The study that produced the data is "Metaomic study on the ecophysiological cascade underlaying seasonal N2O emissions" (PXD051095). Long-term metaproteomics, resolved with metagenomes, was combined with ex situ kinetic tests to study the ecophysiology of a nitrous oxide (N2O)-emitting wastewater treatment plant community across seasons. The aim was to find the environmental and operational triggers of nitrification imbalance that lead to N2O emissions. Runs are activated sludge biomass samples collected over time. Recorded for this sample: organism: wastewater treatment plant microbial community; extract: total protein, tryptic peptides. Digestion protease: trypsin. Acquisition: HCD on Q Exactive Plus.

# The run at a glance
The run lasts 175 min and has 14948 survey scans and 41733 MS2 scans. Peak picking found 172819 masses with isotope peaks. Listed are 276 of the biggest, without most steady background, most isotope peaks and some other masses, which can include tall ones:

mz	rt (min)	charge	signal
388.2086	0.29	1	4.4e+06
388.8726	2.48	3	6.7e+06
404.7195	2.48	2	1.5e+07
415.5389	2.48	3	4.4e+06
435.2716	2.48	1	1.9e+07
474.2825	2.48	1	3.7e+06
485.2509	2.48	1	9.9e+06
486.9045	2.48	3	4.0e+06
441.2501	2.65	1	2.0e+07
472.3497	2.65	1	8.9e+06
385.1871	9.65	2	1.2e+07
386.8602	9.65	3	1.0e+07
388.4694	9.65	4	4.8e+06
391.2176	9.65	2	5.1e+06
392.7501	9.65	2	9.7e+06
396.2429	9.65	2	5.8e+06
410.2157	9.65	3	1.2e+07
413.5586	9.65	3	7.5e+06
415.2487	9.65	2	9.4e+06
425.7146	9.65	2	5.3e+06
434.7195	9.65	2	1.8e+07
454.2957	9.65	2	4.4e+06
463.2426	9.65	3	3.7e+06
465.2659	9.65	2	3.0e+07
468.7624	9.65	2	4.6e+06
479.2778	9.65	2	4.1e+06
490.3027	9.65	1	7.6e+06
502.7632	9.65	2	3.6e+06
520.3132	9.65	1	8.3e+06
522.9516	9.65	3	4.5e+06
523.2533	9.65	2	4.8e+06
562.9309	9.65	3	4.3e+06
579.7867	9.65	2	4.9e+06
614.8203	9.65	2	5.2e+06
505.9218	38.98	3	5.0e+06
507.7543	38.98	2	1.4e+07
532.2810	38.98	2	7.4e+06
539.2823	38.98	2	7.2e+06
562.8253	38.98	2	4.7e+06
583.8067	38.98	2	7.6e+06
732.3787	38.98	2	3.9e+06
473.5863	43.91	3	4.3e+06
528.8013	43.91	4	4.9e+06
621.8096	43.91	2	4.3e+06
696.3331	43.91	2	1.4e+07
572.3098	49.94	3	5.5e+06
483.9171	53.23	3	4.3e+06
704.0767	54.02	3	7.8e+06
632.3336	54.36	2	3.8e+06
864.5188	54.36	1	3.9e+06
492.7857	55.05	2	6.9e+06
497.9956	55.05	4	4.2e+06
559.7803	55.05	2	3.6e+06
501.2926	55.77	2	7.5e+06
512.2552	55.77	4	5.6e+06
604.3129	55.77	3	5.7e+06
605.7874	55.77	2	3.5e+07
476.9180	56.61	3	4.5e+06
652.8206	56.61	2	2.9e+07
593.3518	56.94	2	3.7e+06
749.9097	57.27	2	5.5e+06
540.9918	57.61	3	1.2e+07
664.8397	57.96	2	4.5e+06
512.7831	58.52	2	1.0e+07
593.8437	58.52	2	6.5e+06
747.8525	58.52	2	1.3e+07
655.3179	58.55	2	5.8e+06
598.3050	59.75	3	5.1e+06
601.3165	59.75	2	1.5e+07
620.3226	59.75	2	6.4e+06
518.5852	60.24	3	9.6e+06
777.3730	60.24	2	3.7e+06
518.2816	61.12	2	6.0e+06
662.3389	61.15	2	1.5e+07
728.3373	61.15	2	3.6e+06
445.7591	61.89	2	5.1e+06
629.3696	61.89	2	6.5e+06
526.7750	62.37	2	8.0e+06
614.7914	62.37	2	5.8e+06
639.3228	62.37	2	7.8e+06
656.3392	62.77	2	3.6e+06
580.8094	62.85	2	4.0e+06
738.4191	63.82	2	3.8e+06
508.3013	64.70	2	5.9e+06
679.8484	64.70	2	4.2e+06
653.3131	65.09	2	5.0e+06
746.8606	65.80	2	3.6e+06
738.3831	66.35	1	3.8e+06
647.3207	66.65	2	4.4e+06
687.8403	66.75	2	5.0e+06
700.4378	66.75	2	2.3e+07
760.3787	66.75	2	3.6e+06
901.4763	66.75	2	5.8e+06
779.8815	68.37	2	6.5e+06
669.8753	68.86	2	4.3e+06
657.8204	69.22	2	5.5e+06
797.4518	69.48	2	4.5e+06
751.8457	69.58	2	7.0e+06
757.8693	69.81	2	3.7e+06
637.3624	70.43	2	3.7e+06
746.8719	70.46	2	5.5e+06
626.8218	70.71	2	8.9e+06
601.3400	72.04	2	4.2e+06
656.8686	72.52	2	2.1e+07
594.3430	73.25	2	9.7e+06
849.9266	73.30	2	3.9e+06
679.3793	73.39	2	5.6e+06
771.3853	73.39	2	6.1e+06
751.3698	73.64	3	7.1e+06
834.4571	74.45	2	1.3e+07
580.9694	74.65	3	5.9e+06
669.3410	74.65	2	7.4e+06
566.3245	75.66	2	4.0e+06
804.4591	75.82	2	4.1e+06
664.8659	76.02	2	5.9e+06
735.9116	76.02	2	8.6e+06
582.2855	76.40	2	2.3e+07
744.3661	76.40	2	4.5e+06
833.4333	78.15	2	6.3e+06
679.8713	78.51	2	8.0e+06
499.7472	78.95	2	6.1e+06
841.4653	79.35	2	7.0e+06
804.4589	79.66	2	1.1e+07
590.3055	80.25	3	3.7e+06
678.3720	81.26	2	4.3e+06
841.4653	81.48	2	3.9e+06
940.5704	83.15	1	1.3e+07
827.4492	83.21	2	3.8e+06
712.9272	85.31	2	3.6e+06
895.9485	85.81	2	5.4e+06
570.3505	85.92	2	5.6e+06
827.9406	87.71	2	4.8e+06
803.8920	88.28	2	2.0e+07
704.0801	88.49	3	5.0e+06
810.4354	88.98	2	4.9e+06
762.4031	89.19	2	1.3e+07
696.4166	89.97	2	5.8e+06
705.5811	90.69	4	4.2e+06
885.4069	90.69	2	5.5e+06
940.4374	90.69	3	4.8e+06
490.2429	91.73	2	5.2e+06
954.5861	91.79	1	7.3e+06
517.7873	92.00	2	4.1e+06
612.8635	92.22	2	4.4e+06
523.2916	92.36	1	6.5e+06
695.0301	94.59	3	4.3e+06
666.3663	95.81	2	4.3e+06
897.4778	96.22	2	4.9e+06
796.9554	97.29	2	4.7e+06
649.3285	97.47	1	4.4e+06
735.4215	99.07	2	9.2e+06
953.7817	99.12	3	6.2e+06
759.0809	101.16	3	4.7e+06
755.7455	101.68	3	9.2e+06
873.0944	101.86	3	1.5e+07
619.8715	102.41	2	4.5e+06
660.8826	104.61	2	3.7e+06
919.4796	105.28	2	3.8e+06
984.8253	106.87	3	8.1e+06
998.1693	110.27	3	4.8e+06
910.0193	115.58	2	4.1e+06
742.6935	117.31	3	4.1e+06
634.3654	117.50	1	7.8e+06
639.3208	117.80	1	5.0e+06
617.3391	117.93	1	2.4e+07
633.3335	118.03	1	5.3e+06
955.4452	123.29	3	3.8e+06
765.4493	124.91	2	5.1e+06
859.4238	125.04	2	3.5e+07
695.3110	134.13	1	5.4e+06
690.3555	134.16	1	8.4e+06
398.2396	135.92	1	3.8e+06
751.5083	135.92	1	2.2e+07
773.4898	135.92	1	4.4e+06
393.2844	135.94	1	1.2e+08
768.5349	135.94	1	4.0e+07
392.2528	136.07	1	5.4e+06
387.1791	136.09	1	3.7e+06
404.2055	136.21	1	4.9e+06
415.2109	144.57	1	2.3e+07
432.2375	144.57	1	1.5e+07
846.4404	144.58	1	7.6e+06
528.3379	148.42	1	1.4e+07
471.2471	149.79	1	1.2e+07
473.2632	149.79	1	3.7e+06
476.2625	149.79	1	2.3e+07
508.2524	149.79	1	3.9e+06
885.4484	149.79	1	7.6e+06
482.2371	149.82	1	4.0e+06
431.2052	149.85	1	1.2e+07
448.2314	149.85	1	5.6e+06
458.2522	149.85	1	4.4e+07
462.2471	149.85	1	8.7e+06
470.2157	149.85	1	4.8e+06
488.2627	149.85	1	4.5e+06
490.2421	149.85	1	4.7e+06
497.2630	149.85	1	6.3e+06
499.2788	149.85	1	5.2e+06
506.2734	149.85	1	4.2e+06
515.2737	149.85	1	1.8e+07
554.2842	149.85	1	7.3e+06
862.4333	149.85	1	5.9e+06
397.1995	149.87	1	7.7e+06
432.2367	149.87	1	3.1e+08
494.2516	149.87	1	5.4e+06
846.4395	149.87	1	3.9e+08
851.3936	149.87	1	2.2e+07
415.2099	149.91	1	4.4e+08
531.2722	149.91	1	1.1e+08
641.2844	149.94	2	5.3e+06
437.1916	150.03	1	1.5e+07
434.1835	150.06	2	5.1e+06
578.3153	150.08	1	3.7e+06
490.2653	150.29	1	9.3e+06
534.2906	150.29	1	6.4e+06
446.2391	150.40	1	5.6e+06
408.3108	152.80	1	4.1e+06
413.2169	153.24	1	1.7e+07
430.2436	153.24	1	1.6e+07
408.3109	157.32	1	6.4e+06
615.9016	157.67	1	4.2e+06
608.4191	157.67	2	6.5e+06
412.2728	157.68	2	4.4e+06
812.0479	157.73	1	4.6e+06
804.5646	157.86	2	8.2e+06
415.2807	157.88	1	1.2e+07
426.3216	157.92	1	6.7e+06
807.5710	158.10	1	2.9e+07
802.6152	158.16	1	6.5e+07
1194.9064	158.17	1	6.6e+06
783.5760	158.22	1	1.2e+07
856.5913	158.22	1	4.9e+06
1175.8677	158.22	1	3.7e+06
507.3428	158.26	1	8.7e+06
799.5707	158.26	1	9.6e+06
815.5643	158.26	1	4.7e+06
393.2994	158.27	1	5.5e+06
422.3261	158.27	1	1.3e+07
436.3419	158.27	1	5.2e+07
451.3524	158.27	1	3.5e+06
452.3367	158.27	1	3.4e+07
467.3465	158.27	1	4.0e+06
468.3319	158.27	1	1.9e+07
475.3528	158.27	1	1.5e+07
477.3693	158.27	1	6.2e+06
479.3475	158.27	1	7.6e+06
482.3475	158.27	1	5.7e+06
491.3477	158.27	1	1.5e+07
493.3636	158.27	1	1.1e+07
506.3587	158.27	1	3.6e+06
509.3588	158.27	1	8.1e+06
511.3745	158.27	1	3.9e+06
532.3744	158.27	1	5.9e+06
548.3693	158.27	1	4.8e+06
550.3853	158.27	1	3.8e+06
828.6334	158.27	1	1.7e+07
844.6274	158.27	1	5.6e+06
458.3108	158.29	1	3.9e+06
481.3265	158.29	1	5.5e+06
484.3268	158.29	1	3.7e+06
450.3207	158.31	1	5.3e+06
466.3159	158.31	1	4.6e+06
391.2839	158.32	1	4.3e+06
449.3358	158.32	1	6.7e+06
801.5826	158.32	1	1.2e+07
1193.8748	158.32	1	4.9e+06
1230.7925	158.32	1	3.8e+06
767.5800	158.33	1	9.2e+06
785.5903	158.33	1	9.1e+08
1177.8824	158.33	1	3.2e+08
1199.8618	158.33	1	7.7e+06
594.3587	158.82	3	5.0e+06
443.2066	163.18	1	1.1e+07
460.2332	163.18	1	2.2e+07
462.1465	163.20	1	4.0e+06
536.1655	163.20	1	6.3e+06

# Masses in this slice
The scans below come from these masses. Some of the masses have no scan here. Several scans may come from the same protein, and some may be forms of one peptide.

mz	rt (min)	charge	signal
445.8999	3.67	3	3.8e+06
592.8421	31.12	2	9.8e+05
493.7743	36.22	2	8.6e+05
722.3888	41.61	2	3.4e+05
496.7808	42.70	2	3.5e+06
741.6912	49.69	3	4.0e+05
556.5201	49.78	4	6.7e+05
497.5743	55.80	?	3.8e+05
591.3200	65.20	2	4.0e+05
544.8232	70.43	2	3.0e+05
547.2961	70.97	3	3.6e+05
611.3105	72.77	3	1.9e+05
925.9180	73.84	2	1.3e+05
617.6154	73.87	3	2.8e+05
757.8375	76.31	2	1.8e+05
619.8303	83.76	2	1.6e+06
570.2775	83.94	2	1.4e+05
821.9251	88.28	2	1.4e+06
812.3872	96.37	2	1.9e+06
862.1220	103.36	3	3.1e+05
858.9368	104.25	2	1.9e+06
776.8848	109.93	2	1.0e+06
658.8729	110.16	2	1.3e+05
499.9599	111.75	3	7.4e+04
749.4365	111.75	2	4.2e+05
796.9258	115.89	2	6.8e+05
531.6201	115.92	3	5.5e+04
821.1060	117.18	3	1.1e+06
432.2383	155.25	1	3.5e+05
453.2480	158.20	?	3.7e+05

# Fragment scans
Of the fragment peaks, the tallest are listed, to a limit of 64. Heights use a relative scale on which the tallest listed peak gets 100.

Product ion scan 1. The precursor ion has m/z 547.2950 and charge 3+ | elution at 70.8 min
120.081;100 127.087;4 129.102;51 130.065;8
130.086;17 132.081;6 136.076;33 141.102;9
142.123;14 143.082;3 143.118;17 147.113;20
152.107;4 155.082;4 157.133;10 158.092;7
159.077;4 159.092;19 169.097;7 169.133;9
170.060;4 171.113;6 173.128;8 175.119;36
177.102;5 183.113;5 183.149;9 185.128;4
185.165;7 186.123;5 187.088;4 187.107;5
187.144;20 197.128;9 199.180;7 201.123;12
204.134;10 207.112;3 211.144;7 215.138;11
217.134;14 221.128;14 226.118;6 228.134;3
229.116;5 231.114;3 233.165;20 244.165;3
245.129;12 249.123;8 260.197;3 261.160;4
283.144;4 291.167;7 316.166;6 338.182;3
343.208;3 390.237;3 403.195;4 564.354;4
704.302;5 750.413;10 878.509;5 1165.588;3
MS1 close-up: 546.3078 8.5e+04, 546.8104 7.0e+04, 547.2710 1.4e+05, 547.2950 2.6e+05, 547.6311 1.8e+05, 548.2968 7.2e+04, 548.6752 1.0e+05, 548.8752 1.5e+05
Fragment assignments: 175.119 y(1) | 338.182 y(2) | 564.354 y(4) | 750.413 y(6) | 878.509 y(7) | 1165.588 y(10) | 215.138 b(2) | 158.092 y(1)-NH3 | 197.128 b(2)-H2O | 187.144 a(2) | 390.237 internal LLY | 120.081 immonium F | 136.076 immonium Y
Proposed peptide: ITFIDGDKGELLYR (99%)
Source protein: Citrate synthase (gltA_1, A0A080M9B8, Candidatus Accumulibacter)

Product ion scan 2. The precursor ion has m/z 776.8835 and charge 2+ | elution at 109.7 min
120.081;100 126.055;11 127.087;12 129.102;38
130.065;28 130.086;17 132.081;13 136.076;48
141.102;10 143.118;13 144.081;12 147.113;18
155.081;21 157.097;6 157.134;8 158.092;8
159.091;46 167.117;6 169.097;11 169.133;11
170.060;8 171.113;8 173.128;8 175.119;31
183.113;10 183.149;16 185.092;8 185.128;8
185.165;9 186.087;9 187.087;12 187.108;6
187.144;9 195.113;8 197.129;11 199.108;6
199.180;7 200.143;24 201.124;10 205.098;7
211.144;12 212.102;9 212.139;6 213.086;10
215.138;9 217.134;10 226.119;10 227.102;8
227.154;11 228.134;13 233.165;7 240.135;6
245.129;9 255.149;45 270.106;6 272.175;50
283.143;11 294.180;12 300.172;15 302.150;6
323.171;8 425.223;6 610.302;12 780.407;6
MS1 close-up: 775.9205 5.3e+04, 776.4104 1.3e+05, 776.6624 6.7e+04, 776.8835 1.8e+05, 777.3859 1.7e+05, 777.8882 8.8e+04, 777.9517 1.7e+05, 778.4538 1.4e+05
Fragment assignments: 147.113 y(1) | 294.180 y(2) | 425.223 y(3) | 610.302 y(5) | 780.407 y(7) | 300.172 b(2) | 129.102 y(1)-H2O | 130.086 y(1)-NH3 | 272.175 a(2) | 212.102 internal GGP | 228.134 internal AVG | 270.106 internal GPD | 120.081 immonium F | 159.091 immonium W
Proposed peptide: WLFGGPDAVGQMFK (90%)
Source protein: Poly(3-hydroxyalkanoate) polymerase subunit PhaC (ACCUM_0739, A0A5S4ETJ4, Candidatus Accumulibacter)

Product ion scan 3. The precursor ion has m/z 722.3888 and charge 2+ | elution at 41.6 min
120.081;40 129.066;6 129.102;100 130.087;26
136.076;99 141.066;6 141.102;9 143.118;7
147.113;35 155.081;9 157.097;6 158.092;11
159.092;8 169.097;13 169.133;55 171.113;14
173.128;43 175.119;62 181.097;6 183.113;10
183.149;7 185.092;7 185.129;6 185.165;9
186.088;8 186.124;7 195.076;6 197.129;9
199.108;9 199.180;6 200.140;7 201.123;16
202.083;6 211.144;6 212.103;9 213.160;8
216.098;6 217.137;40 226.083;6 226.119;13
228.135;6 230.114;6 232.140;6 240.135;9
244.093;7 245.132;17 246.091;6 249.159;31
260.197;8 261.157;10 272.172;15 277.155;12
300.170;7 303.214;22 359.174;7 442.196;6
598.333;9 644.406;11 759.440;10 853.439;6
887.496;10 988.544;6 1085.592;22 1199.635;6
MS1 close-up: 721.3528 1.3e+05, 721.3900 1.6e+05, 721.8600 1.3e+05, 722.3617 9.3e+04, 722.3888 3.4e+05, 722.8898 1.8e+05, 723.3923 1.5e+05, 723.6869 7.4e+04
Fragment assignments: 175.119 y(1) | 303.214 y(2) | 644.406 y(5) | 759.440 y(6) | 887.496 y(7) | 988.544 y(8) | 1085.592 y(9) | 1199.635 y(10) | 245.132 b(2) | 359.174 b(3) | 158.092 y(1)-NH3 | 217.137 a(2) | 442.196 internal PTQD
Proposed peptide: IMNPTQDVLEKR (99%)
Source protein: O-acetylhomoserine sulfhydrylase (ACCUM_2828, A0A5S4EI21, Candidatus Accumulibacter)

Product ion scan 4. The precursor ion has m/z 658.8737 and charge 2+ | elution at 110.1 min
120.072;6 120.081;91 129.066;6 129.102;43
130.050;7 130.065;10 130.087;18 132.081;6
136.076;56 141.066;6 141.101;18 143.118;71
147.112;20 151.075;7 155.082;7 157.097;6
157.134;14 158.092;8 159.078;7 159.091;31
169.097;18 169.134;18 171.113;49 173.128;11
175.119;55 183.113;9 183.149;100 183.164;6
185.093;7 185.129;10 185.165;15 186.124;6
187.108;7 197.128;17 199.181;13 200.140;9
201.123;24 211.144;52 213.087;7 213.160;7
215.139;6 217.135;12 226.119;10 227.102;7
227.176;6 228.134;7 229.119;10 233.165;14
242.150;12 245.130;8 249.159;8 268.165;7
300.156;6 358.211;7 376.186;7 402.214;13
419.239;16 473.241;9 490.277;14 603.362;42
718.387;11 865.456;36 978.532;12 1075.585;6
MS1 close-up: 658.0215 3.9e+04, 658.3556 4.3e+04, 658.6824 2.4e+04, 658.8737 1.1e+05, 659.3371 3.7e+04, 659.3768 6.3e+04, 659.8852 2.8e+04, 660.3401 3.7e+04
Fragment assignments: 175.119 y(1) | 419.239 y(3) | 490.277 y(4) | 603.362 y(5) | 718.387 y(6) | 865.456 y(7) | 978.532 y(8) | 1075.585 y(9) | 171.113 b(2) | 242.150 b(3) | 158.092 y(1)-NH3 | 402.214 y(3)-NH3 | 143.118 a(2) | 300.156 internal DLA | 358.211 internal PLF | 376.186 internal LFD | 473.241 internal PLFD | 120.081 immonium F
Proposed peptide: GLAPLFDLAPFR (99%)
Source protein: FAS1-like dehydratase domain-containing protein (AW09_003030, A0A080LTL9, Candidatus Accumulibacter)

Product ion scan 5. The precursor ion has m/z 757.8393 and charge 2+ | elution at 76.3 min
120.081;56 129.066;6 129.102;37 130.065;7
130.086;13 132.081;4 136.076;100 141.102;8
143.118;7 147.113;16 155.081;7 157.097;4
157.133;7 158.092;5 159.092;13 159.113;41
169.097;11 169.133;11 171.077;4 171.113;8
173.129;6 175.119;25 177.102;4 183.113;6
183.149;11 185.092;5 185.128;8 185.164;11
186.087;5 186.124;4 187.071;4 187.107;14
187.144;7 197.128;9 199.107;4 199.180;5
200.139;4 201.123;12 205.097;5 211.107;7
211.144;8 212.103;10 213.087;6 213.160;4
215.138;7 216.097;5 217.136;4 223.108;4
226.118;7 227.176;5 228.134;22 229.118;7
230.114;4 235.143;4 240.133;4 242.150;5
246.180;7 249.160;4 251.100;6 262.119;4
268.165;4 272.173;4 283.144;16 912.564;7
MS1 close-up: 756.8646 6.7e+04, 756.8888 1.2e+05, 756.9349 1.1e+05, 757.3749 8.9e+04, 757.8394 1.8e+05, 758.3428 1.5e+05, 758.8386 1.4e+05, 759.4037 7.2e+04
Fragment assignments: 147.113 y(1) | 246.180 y(2) | 187.107 b(2) | 129.102 y(1)-H2O | 130.086 y(1)-NH3 | 169.097 b(2)-H2O | 159.113 a(2) | 120.081 immonium F | 136.076 immonium Y
Proposed peptide: SVYFDYDSYEVK (90%)
Source protein: Peptidoglycan-associated lipoprotein (pal, A0A080LZ59, Candidatus Accumulibacter)

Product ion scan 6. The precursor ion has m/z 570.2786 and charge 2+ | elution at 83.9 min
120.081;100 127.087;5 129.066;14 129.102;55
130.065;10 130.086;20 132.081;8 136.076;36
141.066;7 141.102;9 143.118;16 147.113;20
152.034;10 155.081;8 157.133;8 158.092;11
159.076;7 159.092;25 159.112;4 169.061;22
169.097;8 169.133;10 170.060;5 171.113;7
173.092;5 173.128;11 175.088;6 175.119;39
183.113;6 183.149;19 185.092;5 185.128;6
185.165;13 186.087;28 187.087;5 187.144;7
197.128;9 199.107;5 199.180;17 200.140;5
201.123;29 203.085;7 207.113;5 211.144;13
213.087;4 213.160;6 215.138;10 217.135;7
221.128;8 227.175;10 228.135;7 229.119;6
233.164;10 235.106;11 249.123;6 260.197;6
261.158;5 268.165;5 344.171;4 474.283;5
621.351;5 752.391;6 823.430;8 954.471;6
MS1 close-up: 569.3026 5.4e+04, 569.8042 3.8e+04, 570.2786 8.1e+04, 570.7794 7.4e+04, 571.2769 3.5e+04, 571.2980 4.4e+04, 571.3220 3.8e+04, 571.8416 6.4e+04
Fragment assignments: 175.119 y(1) | 474.283 y(3) | 621.351 y(4) | 752.391 y(5) | 823.430 y(6) | 954.471 y(7) | 186.087 b(2) | 344.171 y(2)-NH3 | 169.061 b(2)-NH3 | 158.092 a(2) | 120.081 immonium F | 159.092 immonium W
Proposed peptide: GQMAMFLWR (99%)
Source protein: SLH domain-containing protein (BN381_350100, R4Z0P3, Candidatus Neomicrothrix)

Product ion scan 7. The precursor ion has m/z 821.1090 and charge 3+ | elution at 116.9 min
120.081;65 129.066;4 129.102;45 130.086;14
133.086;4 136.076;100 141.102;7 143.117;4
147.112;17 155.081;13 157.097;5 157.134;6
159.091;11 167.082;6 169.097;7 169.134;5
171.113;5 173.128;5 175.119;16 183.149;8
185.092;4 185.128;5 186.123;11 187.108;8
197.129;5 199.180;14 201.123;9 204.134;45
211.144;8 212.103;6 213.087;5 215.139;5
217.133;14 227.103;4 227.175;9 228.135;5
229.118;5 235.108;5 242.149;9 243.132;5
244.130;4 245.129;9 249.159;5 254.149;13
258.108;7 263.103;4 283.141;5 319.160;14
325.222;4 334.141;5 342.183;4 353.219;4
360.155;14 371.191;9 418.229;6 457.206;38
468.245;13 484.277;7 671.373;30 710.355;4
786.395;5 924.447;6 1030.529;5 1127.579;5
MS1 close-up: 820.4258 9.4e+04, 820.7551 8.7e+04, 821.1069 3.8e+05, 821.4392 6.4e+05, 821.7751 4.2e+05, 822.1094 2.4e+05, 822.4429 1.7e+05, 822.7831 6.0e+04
Fragment assignments: 147.112 y(1) | 204.134 y(2) | 319.160 y(3) | 418.229 y(4) | 671.373 y(7) | 786.395 y(8) | 1030.529 y(10) | 1127.579 y(11) | 227.175 b(2) | 484.277 b(4) | 129.102 y(1)-H2O | 130.086 y(1)-NH3 | 186.123 y(2)-H2O | 187.108 y(2)-NH3 | 199.180 a(2) | 155.081 internal PG | 157.097 internal GV | 185.092 internal DP-CO | 213.087 internal DP | 215.139 internal EI-CO | 217.133 internal PF-CO | 235.108 internal AY | 242.149 internal LQ | 243.132 internal EI | 244.130 internal KD | 245.129 internal PF | 254.149 internal PGV | 258.108 internal QE | 263.103 internal DF | 334.141 internal DFA | 342.183 internal PPF | 353.219 internal PGVV | 360.155 internal PFD | 371.191 internal LQE | 457.206 internal PPFD | 468.245 internal PGVVD | 120.081 immonium F | 136.076 immonium Y
Proposed peptide: LLQEILKDFAYPPFDPGVVDGK (90%)
Source protein: Peptidoglycan-binding domain 1 protein (BN381_40045, R4Z550, Candidatus Neomicrothrix)

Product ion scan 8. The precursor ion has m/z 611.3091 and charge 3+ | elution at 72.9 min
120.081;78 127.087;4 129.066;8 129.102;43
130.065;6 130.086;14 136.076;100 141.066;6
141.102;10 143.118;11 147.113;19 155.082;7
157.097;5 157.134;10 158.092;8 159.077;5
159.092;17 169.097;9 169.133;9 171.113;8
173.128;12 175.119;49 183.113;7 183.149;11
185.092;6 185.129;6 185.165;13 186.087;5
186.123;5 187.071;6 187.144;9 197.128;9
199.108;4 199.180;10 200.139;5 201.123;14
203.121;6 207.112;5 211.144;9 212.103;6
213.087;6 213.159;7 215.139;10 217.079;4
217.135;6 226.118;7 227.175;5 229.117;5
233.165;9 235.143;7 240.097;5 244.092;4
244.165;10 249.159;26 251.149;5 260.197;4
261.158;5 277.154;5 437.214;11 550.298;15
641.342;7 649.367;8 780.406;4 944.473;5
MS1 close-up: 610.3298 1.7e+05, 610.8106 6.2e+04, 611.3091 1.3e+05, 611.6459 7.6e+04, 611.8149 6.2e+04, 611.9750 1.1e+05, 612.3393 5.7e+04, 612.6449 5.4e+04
Fragment assignments: 175.119 y(1) | 437.214 y(3) | 550.298 y(4) | 649.367 y(5) | 780.406 y(6) | 641.342 b(5) | 158.092 y(1)-NH3 | 235.143 a(2) | 186.087 internal AGG | 226.118 internal PAG | 244.092 internal GGE | 120.081 immonium F | 136.076 immonium Y
Proposed peptide: YVQHLPAGGEMVLFDR (90%)
Source protein: ADP/GDP-polyphosphate phosphotransferase (ACCUM_0686, A0A5S4ETJ6, Candidatus Accumulibacter)

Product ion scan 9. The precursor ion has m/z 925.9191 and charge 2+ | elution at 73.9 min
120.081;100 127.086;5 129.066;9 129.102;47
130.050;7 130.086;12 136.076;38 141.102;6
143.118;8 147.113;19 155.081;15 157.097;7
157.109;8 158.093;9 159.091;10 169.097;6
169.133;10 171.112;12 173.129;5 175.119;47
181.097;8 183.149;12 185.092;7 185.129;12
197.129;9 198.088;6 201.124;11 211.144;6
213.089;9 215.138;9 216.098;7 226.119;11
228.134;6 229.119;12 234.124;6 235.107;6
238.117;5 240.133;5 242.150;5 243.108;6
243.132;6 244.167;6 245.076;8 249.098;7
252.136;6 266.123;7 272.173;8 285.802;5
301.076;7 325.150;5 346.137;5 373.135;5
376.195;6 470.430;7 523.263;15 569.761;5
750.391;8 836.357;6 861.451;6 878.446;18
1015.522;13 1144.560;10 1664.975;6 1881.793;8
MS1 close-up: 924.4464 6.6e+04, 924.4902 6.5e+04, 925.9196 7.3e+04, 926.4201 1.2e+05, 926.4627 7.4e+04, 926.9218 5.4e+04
Fragment assignments: 175.119 y(1) | 523.263 y(4) | 750.391 y(6) | 878.446 y(7) | 1015.522 y(8) | 1144.560 y(9) | 245.076 b(2) | 157.109 y(1)-H2O | 158.093 y(1)-NH3 | 120.081 immonium F
Proposed peptide: EDFSDLEHQNISFNR (99%)
Source protein: Citrate synthase (gltA_1, A0A080M9B8, Candidatus Accumulibacter) (or a close relative)

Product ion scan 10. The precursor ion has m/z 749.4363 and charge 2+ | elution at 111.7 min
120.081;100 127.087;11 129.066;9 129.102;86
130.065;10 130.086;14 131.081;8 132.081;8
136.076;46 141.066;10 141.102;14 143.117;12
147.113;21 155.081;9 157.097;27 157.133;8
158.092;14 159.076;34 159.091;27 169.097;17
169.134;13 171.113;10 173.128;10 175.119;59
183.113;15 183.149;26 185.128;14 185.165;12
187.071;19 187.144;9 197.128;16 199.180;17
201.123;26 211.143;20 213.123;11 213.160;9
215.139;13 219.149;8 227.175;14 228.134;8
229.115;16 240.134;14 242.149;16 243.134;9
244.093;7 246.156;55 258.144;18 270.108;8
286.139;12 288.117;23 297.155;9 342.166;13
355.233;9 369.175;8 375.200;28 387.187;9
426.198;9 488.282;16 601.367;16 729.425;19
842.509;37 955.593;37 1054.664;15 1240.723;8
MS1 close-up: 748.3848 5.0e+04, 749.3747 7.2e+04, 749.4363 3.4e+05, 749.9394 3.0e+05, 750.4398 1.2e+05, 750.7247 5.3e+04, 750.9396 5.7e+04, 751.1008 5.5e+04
Fragment assignments: 175.119 y(1) | 246.156 y(2) | 375.200 y(3) | 488.282 y(4) | 601.367 y(5) | 729.425 y(6) | 842.509 y(7) | 955.593 y(8) | 1054.664 y(9) | 1240.723 y(11) | 157.097 b(2) | 258.144 b(3) | 158.092 y(1)-NH3 | 240.134 b(3)-H2O | 297.155 b(4)-H2O | 426.198 b(5)-H2O | 129.102 a(2) | 270.108 internal TGE-H2O | 286.139 internal GEV | 288.117 internal TGE | 355.233 internal LLQ | 387.187 internal VTGE
Proposed peptide: GVTGEVLLQLLEAR (99%)
Source protein: Small ribosomal subunit protein uS4 (rpsD, A0ABX1TYX7, Candidatus Accumulibacter)

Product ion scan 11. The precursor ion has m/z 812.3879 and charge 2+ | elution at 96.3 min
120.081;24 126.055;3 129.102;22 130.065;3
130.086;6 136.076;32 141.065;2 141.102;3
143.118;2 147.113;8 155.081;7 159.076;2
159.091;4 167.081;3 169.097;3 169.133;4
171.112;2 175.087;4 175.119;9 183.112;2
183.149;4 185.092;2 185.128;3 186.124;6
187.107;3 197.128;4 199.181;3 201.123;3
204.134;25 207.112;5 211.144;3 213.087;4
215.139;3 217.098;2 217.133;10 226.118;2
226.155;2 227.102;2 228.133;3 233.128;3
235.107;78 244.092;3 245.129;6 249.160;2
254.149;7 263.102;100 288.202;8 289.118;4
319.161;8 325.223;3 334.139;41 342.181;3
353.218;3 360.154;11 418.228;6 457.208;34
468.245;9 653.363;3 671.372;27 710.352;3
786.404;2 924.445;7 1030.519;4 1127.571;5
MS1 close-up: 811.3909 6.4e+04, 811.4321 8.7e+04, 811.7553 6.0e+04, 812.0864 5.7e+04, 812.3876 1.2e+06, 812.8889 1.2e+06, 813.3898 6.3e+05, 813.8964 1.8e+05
Against scan 7, this peptide measures about 837.54 Da lighter. Shared peaks include scan 7's y(1), y(2), y(3), y(4), y(7), y(8), y(10) and y(11).
Fragment assignments: 147.113 y(1) | 204.134 y(2) | 319.161 y(3) | 418.228 y(4) | 671.372 y(7) | 786.404 y(8) | 1030.519 y(10) | 1127.571 y(11) | 263.102 b(2) | 334.139 b(3) | 129.102 y(1)-H2O | 130.086 y(1)-NH3 | 186.124 y(2)-H2O | 187.107 y(2)-NH3 | 653.363 y(7)-H2O | 235.107 a(2) | 155.081 internal PG | 185.092 internal DP-CO | 213.087 internal DP | 217.133 internal PF-CO | 245.129 internal PF | 254.149 internal PGV | 342.181 internal PPF | 353.218 internal PGVV | 360.154 internal PFD | 457.208 internal PPFD | 468.245 internal PGVVD | 120.081 immonium F | 136.076 immonium Y
Proposed peptide: DFAYPPFDPGVVDGK (99%)
Source protein: Peptidoglycan-binding domain 1 protein (BN381_40045, R4Z550, Candidatus Neomicrothrix)

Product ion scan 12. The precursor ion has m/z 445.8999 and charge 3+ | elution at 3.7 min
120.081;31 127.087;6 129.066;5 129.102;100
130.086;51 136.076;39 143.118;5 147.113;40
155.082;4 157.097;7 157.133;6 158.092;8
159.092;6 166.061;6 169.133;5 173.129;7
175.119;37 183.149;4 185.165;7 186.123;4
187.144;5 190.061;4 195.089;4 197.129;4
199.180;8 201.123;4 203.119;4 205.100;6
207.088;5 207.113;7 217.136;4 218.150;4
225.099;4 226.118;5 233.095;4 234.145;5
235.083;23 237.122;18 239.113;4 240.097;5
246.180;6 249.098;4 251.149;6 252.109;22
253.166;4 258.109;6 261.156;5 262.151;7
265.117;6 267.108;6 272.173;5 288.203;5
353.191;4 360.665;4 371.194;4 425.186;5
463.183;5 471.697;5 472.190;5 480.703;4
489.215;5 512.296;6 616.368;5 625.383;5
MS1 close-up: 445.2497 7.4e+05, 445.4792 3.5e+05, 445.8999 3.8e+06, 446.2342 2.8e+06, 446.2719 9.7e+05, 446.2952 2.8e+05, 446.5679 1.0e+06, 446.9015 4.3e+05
Fragment assignments: 147.113 y(1) | 246.180 y(2) | 616.368 y(5) | 252.109 b(2) | 360.665 b(6)++ | 425.186 b(7)++ | 489.215 b(8)++ | 129.102 y(1)-H2O | 130.086 y(1)-NH3 | 235.083 b(2)-NH3 | 480.703 b(8)-NH3++ | 371.194 internal EQL
Proposed peptide: NHTMVHEQLVK (99%)
Source protein: a variant or close relative of Citrate synthase (gltA_1, A0A080M9B8, Candidatus Accumulibacter)

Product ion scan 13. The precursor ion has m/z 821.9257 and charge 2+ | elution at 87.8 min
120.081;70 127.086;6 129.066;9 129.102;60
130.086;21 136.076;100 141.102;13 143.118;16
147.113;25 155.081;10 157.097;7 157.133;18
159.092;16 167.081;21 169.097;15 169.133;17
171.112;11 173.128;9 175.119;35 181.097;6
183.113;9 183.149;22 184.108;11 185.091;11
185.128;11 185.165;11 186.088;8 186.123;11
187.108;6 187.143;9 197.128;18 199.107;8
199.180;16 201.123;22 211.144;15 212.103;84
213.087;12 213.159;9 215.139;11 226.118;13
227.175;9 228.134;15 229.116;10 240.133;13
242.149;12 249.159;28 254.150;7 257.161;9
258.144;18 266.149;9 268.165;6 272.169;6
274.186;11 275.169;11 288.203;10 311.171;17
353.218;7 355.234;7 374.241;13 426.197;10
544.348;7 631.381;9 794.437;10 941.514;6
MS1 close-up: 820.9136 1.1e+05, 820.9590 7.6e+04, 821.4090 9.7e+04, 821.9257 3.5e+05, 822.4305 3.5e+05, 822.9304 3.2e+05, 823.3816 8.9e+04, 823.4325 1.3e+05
Fragment assignments: 147.113 y(1) | 275.169 y(2) | 374.241 y(3) | 544.348 y(5) | 631.381 y(6) | 794.437 y(7) | 941.514 y(8) | 129.102 y(1)-H2O | 130.086 y(1)-NH3 | 257.161 y(2)-H2O | 258.144 y(2)-NH3 | 249.159 a(2) | 311.171 internal PNV | 426.197 internal PNVD | 120.081 immonium F | 136.076 immonium Y
Proposed peptide: LYPNVDFYSGIVQK (99%)
Source protein: Citrate synthase (gltA_1, A0A080M9B8, Candidatus Accumulibacter)

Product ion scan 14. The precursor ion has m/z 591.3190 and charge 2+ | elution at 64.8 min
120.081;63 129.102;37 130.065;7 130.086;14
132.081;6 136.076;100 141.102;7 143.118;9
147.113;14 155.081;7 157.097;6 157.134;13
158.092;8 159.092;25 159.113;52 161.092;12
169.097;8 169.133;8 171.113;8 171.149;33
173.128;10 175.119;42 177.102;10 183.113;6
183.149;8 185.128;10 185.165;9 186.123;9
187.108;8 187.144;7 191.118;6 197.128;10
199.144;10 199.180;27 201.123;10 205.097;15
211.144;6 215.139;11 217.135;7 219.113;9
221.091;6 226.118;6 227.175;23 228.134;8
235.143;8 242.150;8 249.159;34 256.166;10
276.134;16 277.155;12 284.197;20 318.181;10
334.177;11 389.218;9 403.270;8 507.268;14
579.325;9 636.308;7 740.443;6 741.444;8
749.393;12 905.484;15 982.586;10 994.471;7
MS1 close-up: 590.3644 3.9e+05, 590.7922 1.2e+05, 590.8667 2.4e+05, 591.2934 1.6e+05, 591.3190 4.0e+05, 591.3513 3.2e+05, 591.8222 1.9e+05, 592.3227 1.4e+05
Fragment assignments: 175.119 y(1) | 507.268 y(4) | 636.308 y(5) | 749.393 y(6) | 905.484 y(8) | 277.155 b(2) | 334.177 b(3) | 158.092 y(1)-NH3 | 249.159 a(2) | 120.081 immonium F | 136.076 immonium Y
Proposed peptide: IYGVLEGQFR (99%)
Source protein: Small ribosomal subunit protein uS4 (rpsD, A0ABX1TYX7, Candidatus Accumulibacter)

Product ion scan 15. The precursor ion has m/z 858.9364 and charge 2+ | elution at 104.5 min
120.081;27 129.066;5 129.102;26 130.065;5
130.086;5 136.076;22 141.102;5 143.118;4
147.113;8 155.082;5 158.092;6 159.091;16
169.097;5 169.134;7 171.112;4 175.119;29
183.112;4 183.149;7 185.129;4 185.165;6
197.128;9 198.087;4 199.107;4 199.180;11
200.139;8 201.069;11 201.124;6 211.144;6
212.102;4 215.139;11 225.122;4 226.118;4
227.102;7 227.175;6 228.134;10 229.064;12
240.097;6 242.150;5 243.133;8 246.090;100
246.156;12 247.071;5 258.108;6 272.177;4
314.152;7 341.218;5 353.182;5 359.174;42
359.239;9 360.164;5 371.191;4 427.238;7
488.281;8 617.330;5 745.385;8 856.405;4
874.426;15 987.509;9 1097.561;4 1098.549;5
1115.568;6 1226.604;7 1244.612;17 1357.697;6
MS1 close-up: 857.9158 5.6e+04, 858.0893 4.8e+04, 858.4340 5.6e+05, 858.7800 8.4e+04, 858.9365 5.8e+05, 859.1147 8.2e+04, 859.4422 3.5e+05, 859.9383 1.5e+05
Fragment assignments: 175.119 y(1) | 246.156 y(2) | 359.239 y(3) | 488.281 y(4) | 617.330 y(5) | 745.385 y(6) | 874.426 y(7) | 987.509 y(8) | 1115.568 y(9) | 1244.612 y(10) | 1357.697 y(11) | 246.090 b(2) | 359.174 b(3) | 158.092 y(1)-NH3 | 1097.561 y(9)-H2O | 1098.549 y(9)-NH3 | 1226.604 y(10)-H2O | 229.064 b(2)-NH3 | 185.129 internal IA | 199.180 internal LI-CO | 200.139 internal NL-CO | 215.139 internal IE-CO | 225.122 internal IE-H2O | 227.175 internal LI | 228.134 internal NL | 240.097 internal EQ-H2O | 242.150 internal QL | 243.133 internal IE | 258.108 internal EQ | 341.218 internal NLI | 353.182 internal IEQ-H2O | 371.191 internal IEQ
Proposed peptide: MNLIEQLEQEEIAR picked at isotope +1 (99%)
Source protein: Large ribosomal subunit protein bL19 (rplS, A0A080LRH7, Candidatus Accumulibacter)

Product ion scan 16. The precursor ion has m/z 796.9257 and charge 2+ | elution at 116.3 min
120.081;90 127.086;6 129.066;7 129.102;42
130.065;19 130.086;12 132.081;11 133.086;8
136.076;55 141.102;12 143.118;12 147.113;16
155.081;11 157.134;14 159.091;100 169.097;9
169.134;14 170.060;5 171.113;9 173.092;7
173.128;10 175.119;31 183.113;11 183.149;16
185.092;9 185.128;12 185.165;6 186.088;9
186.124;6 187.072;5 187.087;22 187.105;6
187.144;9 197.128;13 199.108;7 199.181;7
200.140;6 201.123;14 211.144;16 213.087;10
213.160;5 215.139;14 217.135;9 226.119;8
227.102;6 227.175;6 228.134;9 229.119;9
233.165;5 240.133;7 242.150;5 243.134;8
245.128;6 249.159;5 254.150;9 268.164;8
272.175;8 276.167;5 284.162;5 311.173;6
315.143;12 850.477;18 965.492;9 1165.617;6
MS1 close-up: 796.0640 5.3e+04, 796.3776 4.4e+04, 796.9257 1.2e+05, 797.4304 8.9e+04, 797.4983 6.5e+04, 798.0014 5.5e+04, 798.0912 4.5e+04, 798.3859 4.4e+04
Fragment assignments: 175.119 y(1) | 276.167 y(2) | 850.477 y(8) | 965.492 y(9) | 1165.617 y(11) | 129.066 b(2) | 315.143 b(3) | 120.081 immonium F | 159.091 immonium W
Proposed peptide: GAWLTVDGIFGSLTR (99%)
Source protein: Peptidoglycan-binding domain 1 protein (BN381_40045, R4Z550, Candidatus Neomicrothrix)

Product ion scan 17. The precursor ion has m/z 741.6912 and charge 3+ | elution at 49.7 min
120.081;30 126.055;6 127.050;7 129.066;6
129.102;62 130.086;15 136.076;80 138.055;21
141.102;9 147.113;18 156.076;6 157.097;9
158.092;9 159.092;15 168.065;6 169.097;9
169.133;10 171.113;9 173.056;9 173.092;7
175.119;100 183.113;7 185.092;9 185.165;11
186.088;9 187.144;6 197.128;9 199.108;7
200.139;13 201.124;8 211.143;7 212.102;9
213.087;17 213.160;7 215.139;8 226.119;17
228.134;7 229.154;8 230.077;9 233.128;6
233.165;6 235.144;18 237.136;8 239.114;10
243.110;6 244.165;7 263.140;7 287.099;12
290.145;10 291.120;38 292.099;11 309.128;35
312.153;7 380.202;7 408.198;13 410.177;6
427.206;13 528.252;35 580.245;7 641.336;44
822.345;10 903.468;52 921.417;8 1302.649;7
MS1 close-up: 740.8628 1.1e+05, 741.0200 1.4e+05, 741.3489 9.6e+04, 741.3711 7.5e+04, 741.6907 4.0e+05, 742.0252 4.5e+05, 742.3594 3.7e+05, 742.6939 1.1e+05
Fragment assignments: 175.119 y(1) | 290.145 y(2) | 427.206 y(3) | 528.252 y(4) | 641.336 y(5) | 903.468 y(7) | 1302.649 y(11) | 309.128 b(3) | 408.198 b(4) | 580.245 b(6) | 822.345 b(9) | 921.417 b(10) | 158.092 y(1)-NH3 | 410.177 y(3)-NH3 | 291.120 b(3)-H2O | 292.099 b(3)-NH3 | 380.202 a(4) | 129.102 internal VG-CO | 157.097 internal VG | 173.056 internal GD | 185.165 internal VI-CO | 186.088 internal GQ | 187.144 internal IT-CO | 197.128 internal IT-H2O | 200.139 internal NI-CO | 213.160 internal VI | 215.139 internal IT | 228.134 internal NI | 230.077 internal DN | 235.144 internal YV-CO | 237.136 internal HV | 239.114 internal TH | 243.110 internal GQG | 263.140 internal YV | 287.099 internal GDN | 136.076 immonium Y
Proposed peptide: GNHVGDGQGVGDNIYVITHDR (65%); alternatively GNHVGDGQGVGNDIYVITHDR (30%)
Different peptides fit this precursor.
Source protein: Ferredoxin YfhL (yfhL, A0ABM8QUT8, Nitrospira defluvii), if the peptide is right

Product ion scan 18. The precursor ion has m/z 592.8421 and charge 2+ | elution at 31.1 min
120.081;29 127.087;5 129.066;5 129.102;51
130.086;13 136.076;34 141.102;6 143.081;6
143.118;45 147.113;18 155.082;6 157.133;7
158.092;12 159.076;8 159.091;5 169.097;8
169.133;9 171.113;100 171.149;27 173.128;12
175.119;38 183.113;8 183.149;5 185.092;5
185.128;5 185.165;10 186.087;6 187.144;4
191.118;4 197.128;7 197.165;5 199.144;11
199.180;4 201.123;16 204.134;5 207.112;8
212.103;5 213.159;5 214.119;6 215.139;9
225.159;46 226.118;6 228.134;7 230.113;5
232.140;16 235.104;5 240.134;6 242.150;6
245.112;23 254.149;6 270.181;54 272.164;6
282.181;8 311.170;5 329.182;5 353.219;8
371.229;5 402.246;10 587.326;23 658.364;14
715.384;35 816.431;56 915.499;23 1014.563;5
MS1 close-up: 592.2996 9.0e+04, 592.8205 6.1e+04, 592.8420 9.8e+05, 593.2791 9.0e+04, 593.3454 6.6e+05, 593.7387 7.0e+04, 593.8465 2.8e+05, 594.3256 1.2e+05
Fragment assignments: 175.119 y(1) | 232.140 y(2) | 402.246 y(4) | 587.326 y(6) | 658.364 y(7) | 715.384 y(8) | 816.431 y(9) | 915.499 y(10) | 1014.563 y(11) | 171.113 b(2) | 270.181 b(3) | 158.092 y(1)-NH3 | 143.118 a(2) | 129.066 internal GA | 159.076 internal TG | 171.149 internal VV-CO | 173.128 internal VT-CO | 183.113 internal VT-H2O | 186.087 internal GQ | 199.144 internal VV | 201.123 internal VT | 212.103 internal TGA-H2O | 228.134 internal GIG | 230.113 internal TGA | 329.182 internal VTGA | 371.229 internal AVVT
Proposed peptide: VAVVTGAGQGIGR (99%)
Source protein: Putative Short-chain dehydrogenase/reductase SDR (BN381_310013, R4Z5R0, Candidatus Neomicrothrix)

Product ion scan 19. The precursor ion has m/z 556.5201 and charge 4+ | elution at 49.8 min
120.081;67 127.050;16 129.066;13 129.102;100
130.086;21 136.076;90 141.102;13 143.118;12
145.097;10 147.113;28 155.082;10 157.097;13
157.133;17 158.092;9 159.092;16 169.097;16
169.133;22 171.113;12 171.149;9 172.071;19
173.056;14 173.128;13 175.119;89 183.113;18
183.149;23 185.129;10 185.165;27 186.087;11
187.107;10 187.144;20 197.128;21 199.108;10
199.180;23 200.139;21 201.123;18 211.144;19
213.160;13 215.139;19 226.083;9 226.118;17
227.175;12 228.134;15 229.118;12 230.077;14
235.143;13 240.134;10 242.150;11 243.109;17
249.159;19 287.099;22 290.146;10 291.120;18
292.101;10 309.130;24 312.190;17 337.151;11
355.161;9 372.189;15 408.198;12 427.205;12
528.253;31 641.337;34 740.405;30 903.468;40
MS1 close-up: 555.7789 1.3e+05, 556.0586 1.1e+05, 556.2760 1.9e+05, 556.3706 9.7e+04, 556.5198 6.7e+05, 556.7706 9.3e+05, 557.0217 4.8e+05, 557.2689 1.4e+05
Fragment assignments: 175.119 y(1) | 290.146 y(2) | 427.205 y(3) | 528.253 y(4) | 641.337 y(5) | 740.405 y(6) | 903.468 y(7) | 172.071 b(2) | 309.130 b(3) | 408.198 b(4) | 158.092 y(1)-NH3 | 291.120 b(3)-H2O | 292.101 b(3)-NH3 | 230.077 internal GDG | 243.109 internal GQG | 287.099 internal GND | 136.076 immonium Y
Proposed peptide: GNHVGDGQGVGNDIYVITHDR (85%)

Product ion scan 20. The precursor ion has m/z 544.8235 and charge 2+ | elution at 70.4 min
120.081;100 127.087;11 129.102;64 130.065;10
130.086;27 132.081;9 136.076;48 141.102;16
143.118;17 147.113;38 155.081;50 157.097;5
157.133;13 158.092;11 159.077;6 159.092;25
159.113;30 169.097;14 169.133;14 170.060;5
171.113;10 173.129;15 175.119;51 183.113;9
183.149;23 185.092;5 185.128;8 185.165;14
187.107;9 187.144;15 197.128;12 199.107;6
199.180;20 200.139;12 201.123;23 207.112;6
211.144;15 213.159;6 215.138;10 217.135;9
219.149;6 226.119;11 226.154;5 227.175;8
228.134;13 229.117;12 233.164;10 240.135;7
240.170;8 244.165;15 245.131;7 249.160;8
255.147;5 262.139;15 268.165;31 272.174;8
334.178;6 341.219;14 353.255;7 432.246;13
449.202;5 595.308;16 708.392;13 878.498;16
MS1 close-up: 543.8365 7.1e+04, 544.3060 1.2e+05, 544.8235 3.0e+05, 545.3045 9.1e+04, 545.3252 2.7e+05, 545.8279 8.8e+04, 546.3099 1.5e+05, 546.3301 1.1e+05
Fragment assignments: 147.113 y(1) | 262.139 y(2) | 432.246 y(4) | 595.308 y(5) | 708.392 y(6) | 878.498 y(8) | 211.144 b(2) | 268.165 b(3) | 129.102 y(1)-H2O | 130.086 y(1)-NH3 | 183.149 a(2) | 240.170 a(3) | 334.178 internal LYG | 449.202 internal YGLD | 136.076 immonium Y
Proposed peptide: IPGILYGLDK (99%)
Source protein: Large ribosomal subunit protein bL25 (rplY, R4YY61, Candidatus Neomicrothrix)

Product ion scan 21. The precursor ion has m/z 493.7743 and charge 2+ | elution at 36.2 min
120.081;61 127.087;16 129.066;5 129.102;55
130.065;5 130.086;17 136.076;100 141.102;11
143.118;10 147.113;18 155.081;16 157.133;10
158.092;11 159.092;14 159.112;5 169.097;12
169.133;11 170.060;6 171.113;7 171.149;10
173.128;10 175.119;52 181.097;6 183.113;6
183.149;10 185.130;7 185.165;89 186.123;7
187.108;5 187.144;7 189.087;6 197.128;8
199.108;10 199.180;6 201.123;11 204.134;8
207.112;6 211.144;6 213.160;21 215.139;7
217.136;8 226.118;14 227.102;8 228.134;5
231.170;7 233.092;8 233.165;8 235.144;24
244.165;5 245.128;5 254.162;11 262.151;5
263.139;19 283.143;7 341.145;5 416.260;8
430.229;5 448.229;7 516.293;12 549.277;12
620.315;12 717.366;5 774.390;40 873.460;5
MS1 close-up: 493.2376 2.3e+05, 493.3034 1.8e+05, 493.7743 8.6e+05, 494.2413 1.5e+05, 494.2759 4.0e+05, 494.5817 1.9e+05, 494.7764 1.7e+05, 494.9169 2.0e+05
Fragment assignments: 175.119 y(1) | 262.151 y(2) | 448.229 y(3) | 549.277 y(4) | 620.315 y(5) | 717.366 y(6) | 774.390 y(7) | 873.460 y(8) | 213.160 b(2) | 158.092 y(1)-NH3 | 185.165 a(2) | 226.118 internal GPA | 159.092 immonium W
Proposed peptide: IVGPATWSR (99%)
Source protein: Peptidoglycan-binding domain 1 protein (BN381_40045, R4Z550, Candidatus Neomicrothrix)

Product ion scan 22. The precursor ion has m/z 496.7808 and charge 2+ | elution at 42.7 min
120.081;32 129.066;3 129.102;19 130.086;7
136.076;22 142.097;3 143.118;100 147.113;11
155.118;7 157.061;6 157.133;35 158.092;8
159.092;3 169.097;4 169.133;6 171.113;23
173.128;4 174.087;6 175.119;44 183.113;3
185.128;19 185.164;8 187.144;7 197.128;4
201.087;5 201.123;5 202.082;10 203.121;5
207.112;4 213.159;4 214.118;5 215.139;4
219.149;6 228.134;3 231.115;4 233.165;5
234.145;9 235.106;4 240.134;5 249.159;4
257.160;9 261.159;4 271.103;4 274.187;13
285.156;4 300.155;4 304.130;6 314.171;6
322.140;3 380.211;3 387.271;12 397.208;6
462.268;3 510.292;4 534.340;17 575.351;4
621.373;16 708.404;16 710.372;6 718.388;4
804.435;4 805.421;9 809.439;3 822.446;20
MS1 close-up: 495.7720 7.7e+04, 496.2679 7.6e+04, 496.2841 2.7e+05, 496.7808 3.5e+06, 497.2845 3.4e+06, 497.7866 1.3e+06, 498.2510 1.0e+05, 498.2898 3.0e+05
Fragment assignments: 175.119 y(1) | 274.187 y(2) | 387.271 y(3) | 534.340 y(4) | 621.373 y(5) | 708.404 y(6) | 822.446 y(7) | 171.113 b(2) | 285.156 b(3) | 158.092 y(1)-NH3 | 804.435 y(7)-H2O | 805.421 y(7)-NH3 | 143.118 a(2) | 257.160 a(3) | 174.087 internal NS-CO | 185.164 internal IV-CO | 202.082 internal NS | 207.112 internal SF-CO | 213.159 internal IV | 228.134 internal LN | 233.165 internal FI-CO | 235.106 internal SF | 261.159 internal FI | 304.130 internal SSF-H2O | 322.140 internal SSF | 120.081 immonium F
Proposed peptide: GLNSSFIVR (99%)
Source protein: Large ribosomal subunit protein bL19 (rplS, A0A080LRH7, Candidatus Accumulibacter)

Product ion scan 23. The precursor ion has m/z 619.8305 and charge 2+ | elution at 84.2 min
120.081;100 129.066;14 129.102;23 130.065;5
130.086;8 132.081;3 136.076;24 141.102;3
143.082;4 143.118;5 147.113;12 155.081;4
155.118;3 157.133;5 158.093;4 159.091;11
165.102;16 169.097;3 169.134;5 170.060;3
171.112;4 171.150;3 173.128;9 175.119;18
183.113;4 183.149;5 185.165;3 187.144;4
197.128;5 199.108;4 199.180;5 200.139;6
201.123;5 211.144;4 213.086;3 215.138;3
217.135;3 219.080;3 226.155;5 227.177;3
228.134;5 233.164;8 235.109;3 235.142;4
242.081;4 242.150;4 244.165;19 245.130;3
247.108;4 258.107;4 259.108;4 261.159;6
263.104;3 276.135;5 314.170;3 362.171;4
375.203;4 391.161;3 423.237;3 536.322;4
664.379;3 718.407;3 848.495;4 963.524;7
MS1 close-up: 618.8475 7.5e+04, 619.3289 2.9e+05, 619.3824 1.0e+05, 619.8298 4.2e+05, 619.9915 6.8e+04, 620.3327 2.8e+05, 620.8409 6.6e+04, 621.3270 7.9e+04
Fragment assignments: 175.119 y(1) | 423.237 y(3) | 536.322 y(4) | 664.379 y(5) | 848.495 y(7) | 963.524 y(8) | 276.135 b(2) | 391.161 b(3) | 158.093 y(1)-NH3 | 259.108 b(2)-NH3 | 120.081 immonium F
Proposed peptide: FQDALQLFTR (99%)
Source protein: O-acetylhomoserine sulfhydrylase (ACCUM_2828, A0A5S4EI21, Candidatus Accumulibacter)

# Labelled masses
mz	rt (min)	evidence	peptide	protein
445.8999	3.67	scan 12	NHTMVHEQLVK	a variant or close relative of Citrate synthase (A0A080M9B8)
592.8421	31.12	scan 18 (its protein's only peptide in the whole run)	VAVVTGAGQGIGR	Putative Short-chain dehydrogenase/reductase SDR (R4Z5R0) (rests on one peptide)
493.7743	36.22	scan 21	IVGPATWSR	Peptidoglycan-binding domain 1 protein (R4Z550)
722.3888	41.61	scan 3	IMNPTQDVLEKR	O-acetylhomoserine sulfhydrylase (A0A5S4EI21)
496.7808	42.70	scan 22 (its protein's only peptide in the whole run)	GLNSSFIVR	rplS (rests on one peptide)
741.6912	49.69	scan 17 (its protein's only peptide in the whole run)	GNHVGDGQGVGDNIYVITHDR (uncertain)	yfhL, if the peptide is right (rests on one peptide)
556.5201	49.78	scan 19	GNHVGDGQGVGNDIYVITHDR	-
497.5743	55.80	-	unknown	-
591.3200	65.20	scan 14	IYGVLEGQFR	rpsD
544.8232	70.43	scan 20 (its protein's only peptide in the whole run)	IPGILYGLDK	rplY (rests on one peptide)
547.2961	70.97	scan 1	ITFIDGDKGELLYR	Citrate synthase (A0A080M9B8)
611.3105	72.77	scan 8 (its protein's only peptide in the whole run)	YVQHLPAGGEMVLFDR	ADP/GDP-polyphosphate phosphotransferase (A0A5S4ETJ6) (rests on one peptide)
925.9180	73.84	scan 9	EDFSDLEHQNISFNR	Citrate synthase (A0A080M9B8) (or a close relative)
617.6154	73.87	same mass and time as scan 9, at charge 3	EDFSDLEHQNISFNR	Citrate synthase (A0A080M9B8) (or a close relative)
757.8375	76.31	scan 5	SVYFDYDSYEVK	pal
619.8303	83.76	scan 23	FQDALQLFTR	O-acetylhomoserine sulfhydrylase (A0A5S4EI21)
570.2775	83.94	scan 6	GQMAMFLWR	SLH domain-containing protein (R4Z0P3)
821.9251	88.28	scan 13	LYPNVDFYSGIVQK	Citrate synthase (A0A080M9B8)
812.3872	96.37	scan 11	DFAYPPFDPGVVDGK	Peptidoglycan-binding domain 1 protein (R4Z550)
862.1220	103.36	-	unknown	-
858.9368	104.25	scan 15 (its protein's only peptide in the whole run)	MNLIEQLEQEEIAR picked at isotope +1	rplS (rests on one peptide)
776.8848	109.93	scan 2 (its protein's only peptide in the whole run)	WLFGGPDAVGQMFK	Poly(3-hydroxyalkanoate) polymerase subunit PhaC (A0A5S4ETJ4) (rests on one peptide)
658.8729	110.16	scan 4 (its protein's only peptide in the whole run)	GLAPLFDLAPFR	FAS1-like dehydratase domain-containing protein (A0A080LTL9) (rests on one peptide)
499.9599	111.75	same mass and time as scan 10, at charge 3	GVTGEVLLQLLEAR	rpsD
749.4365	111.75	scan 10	GVTGEVLLQLLEAR	rpsD
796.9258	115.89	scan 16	GAWLTVDGIFGSLTR	Peptidoglycan-binding domain 1 protein (R4Z550)
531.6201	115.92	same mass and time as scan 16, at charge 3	GAWLTVDGIFGSLTR	Peptidoglycan-binding domain 1 protein (R4Z550)
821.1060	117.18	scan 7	LLQEILKDFAYPPFDPGVVDGK	Peptidoglycan-binding domain 1 protein (R4Z550)
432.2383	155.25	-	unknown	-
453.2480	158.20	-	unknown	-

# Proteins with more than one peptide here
- Scans 1, 9, 12 and 13: 4 peptides of Citrate synthase (gltA_1, A0A080M9B8, Candidatus Accumulibacter) or of its close relatives.
- Scans 3 and 23: 2 peptides of O-acetylhomoserine sulfhydrylase (ACCUM_2828, A0A5S4EI21, Candidatus Accumulibacter). These scans cover residues 55-66 and 358-367 of its 426 residues.
- Scans 7, 11, 16 and 21: 4 peptides of Peptidoglycan-binding domain 1 protein (BN381_40045, R4Z550, Candidatus Neomicrothrix). These scans cover residues 26-40, 67-75 and 92-113 of its 147 residues.
- Scans 10 and 14: 2 peptides of Small ribosomal subunit protein uS4 (rpsD, A0ABX1TYX7, Candidatus Accumulibacter). These scans cover residues 67-76 and 87-100 of its 209 residues.
- Scans 15 and 22: 2 peptides of Large ribosomal subunit protein bL19 (rplS, A0A080LRH7, Candidatus Accumulibacter). These scans cover residues 1-14 and 56-64 of its 121 residues.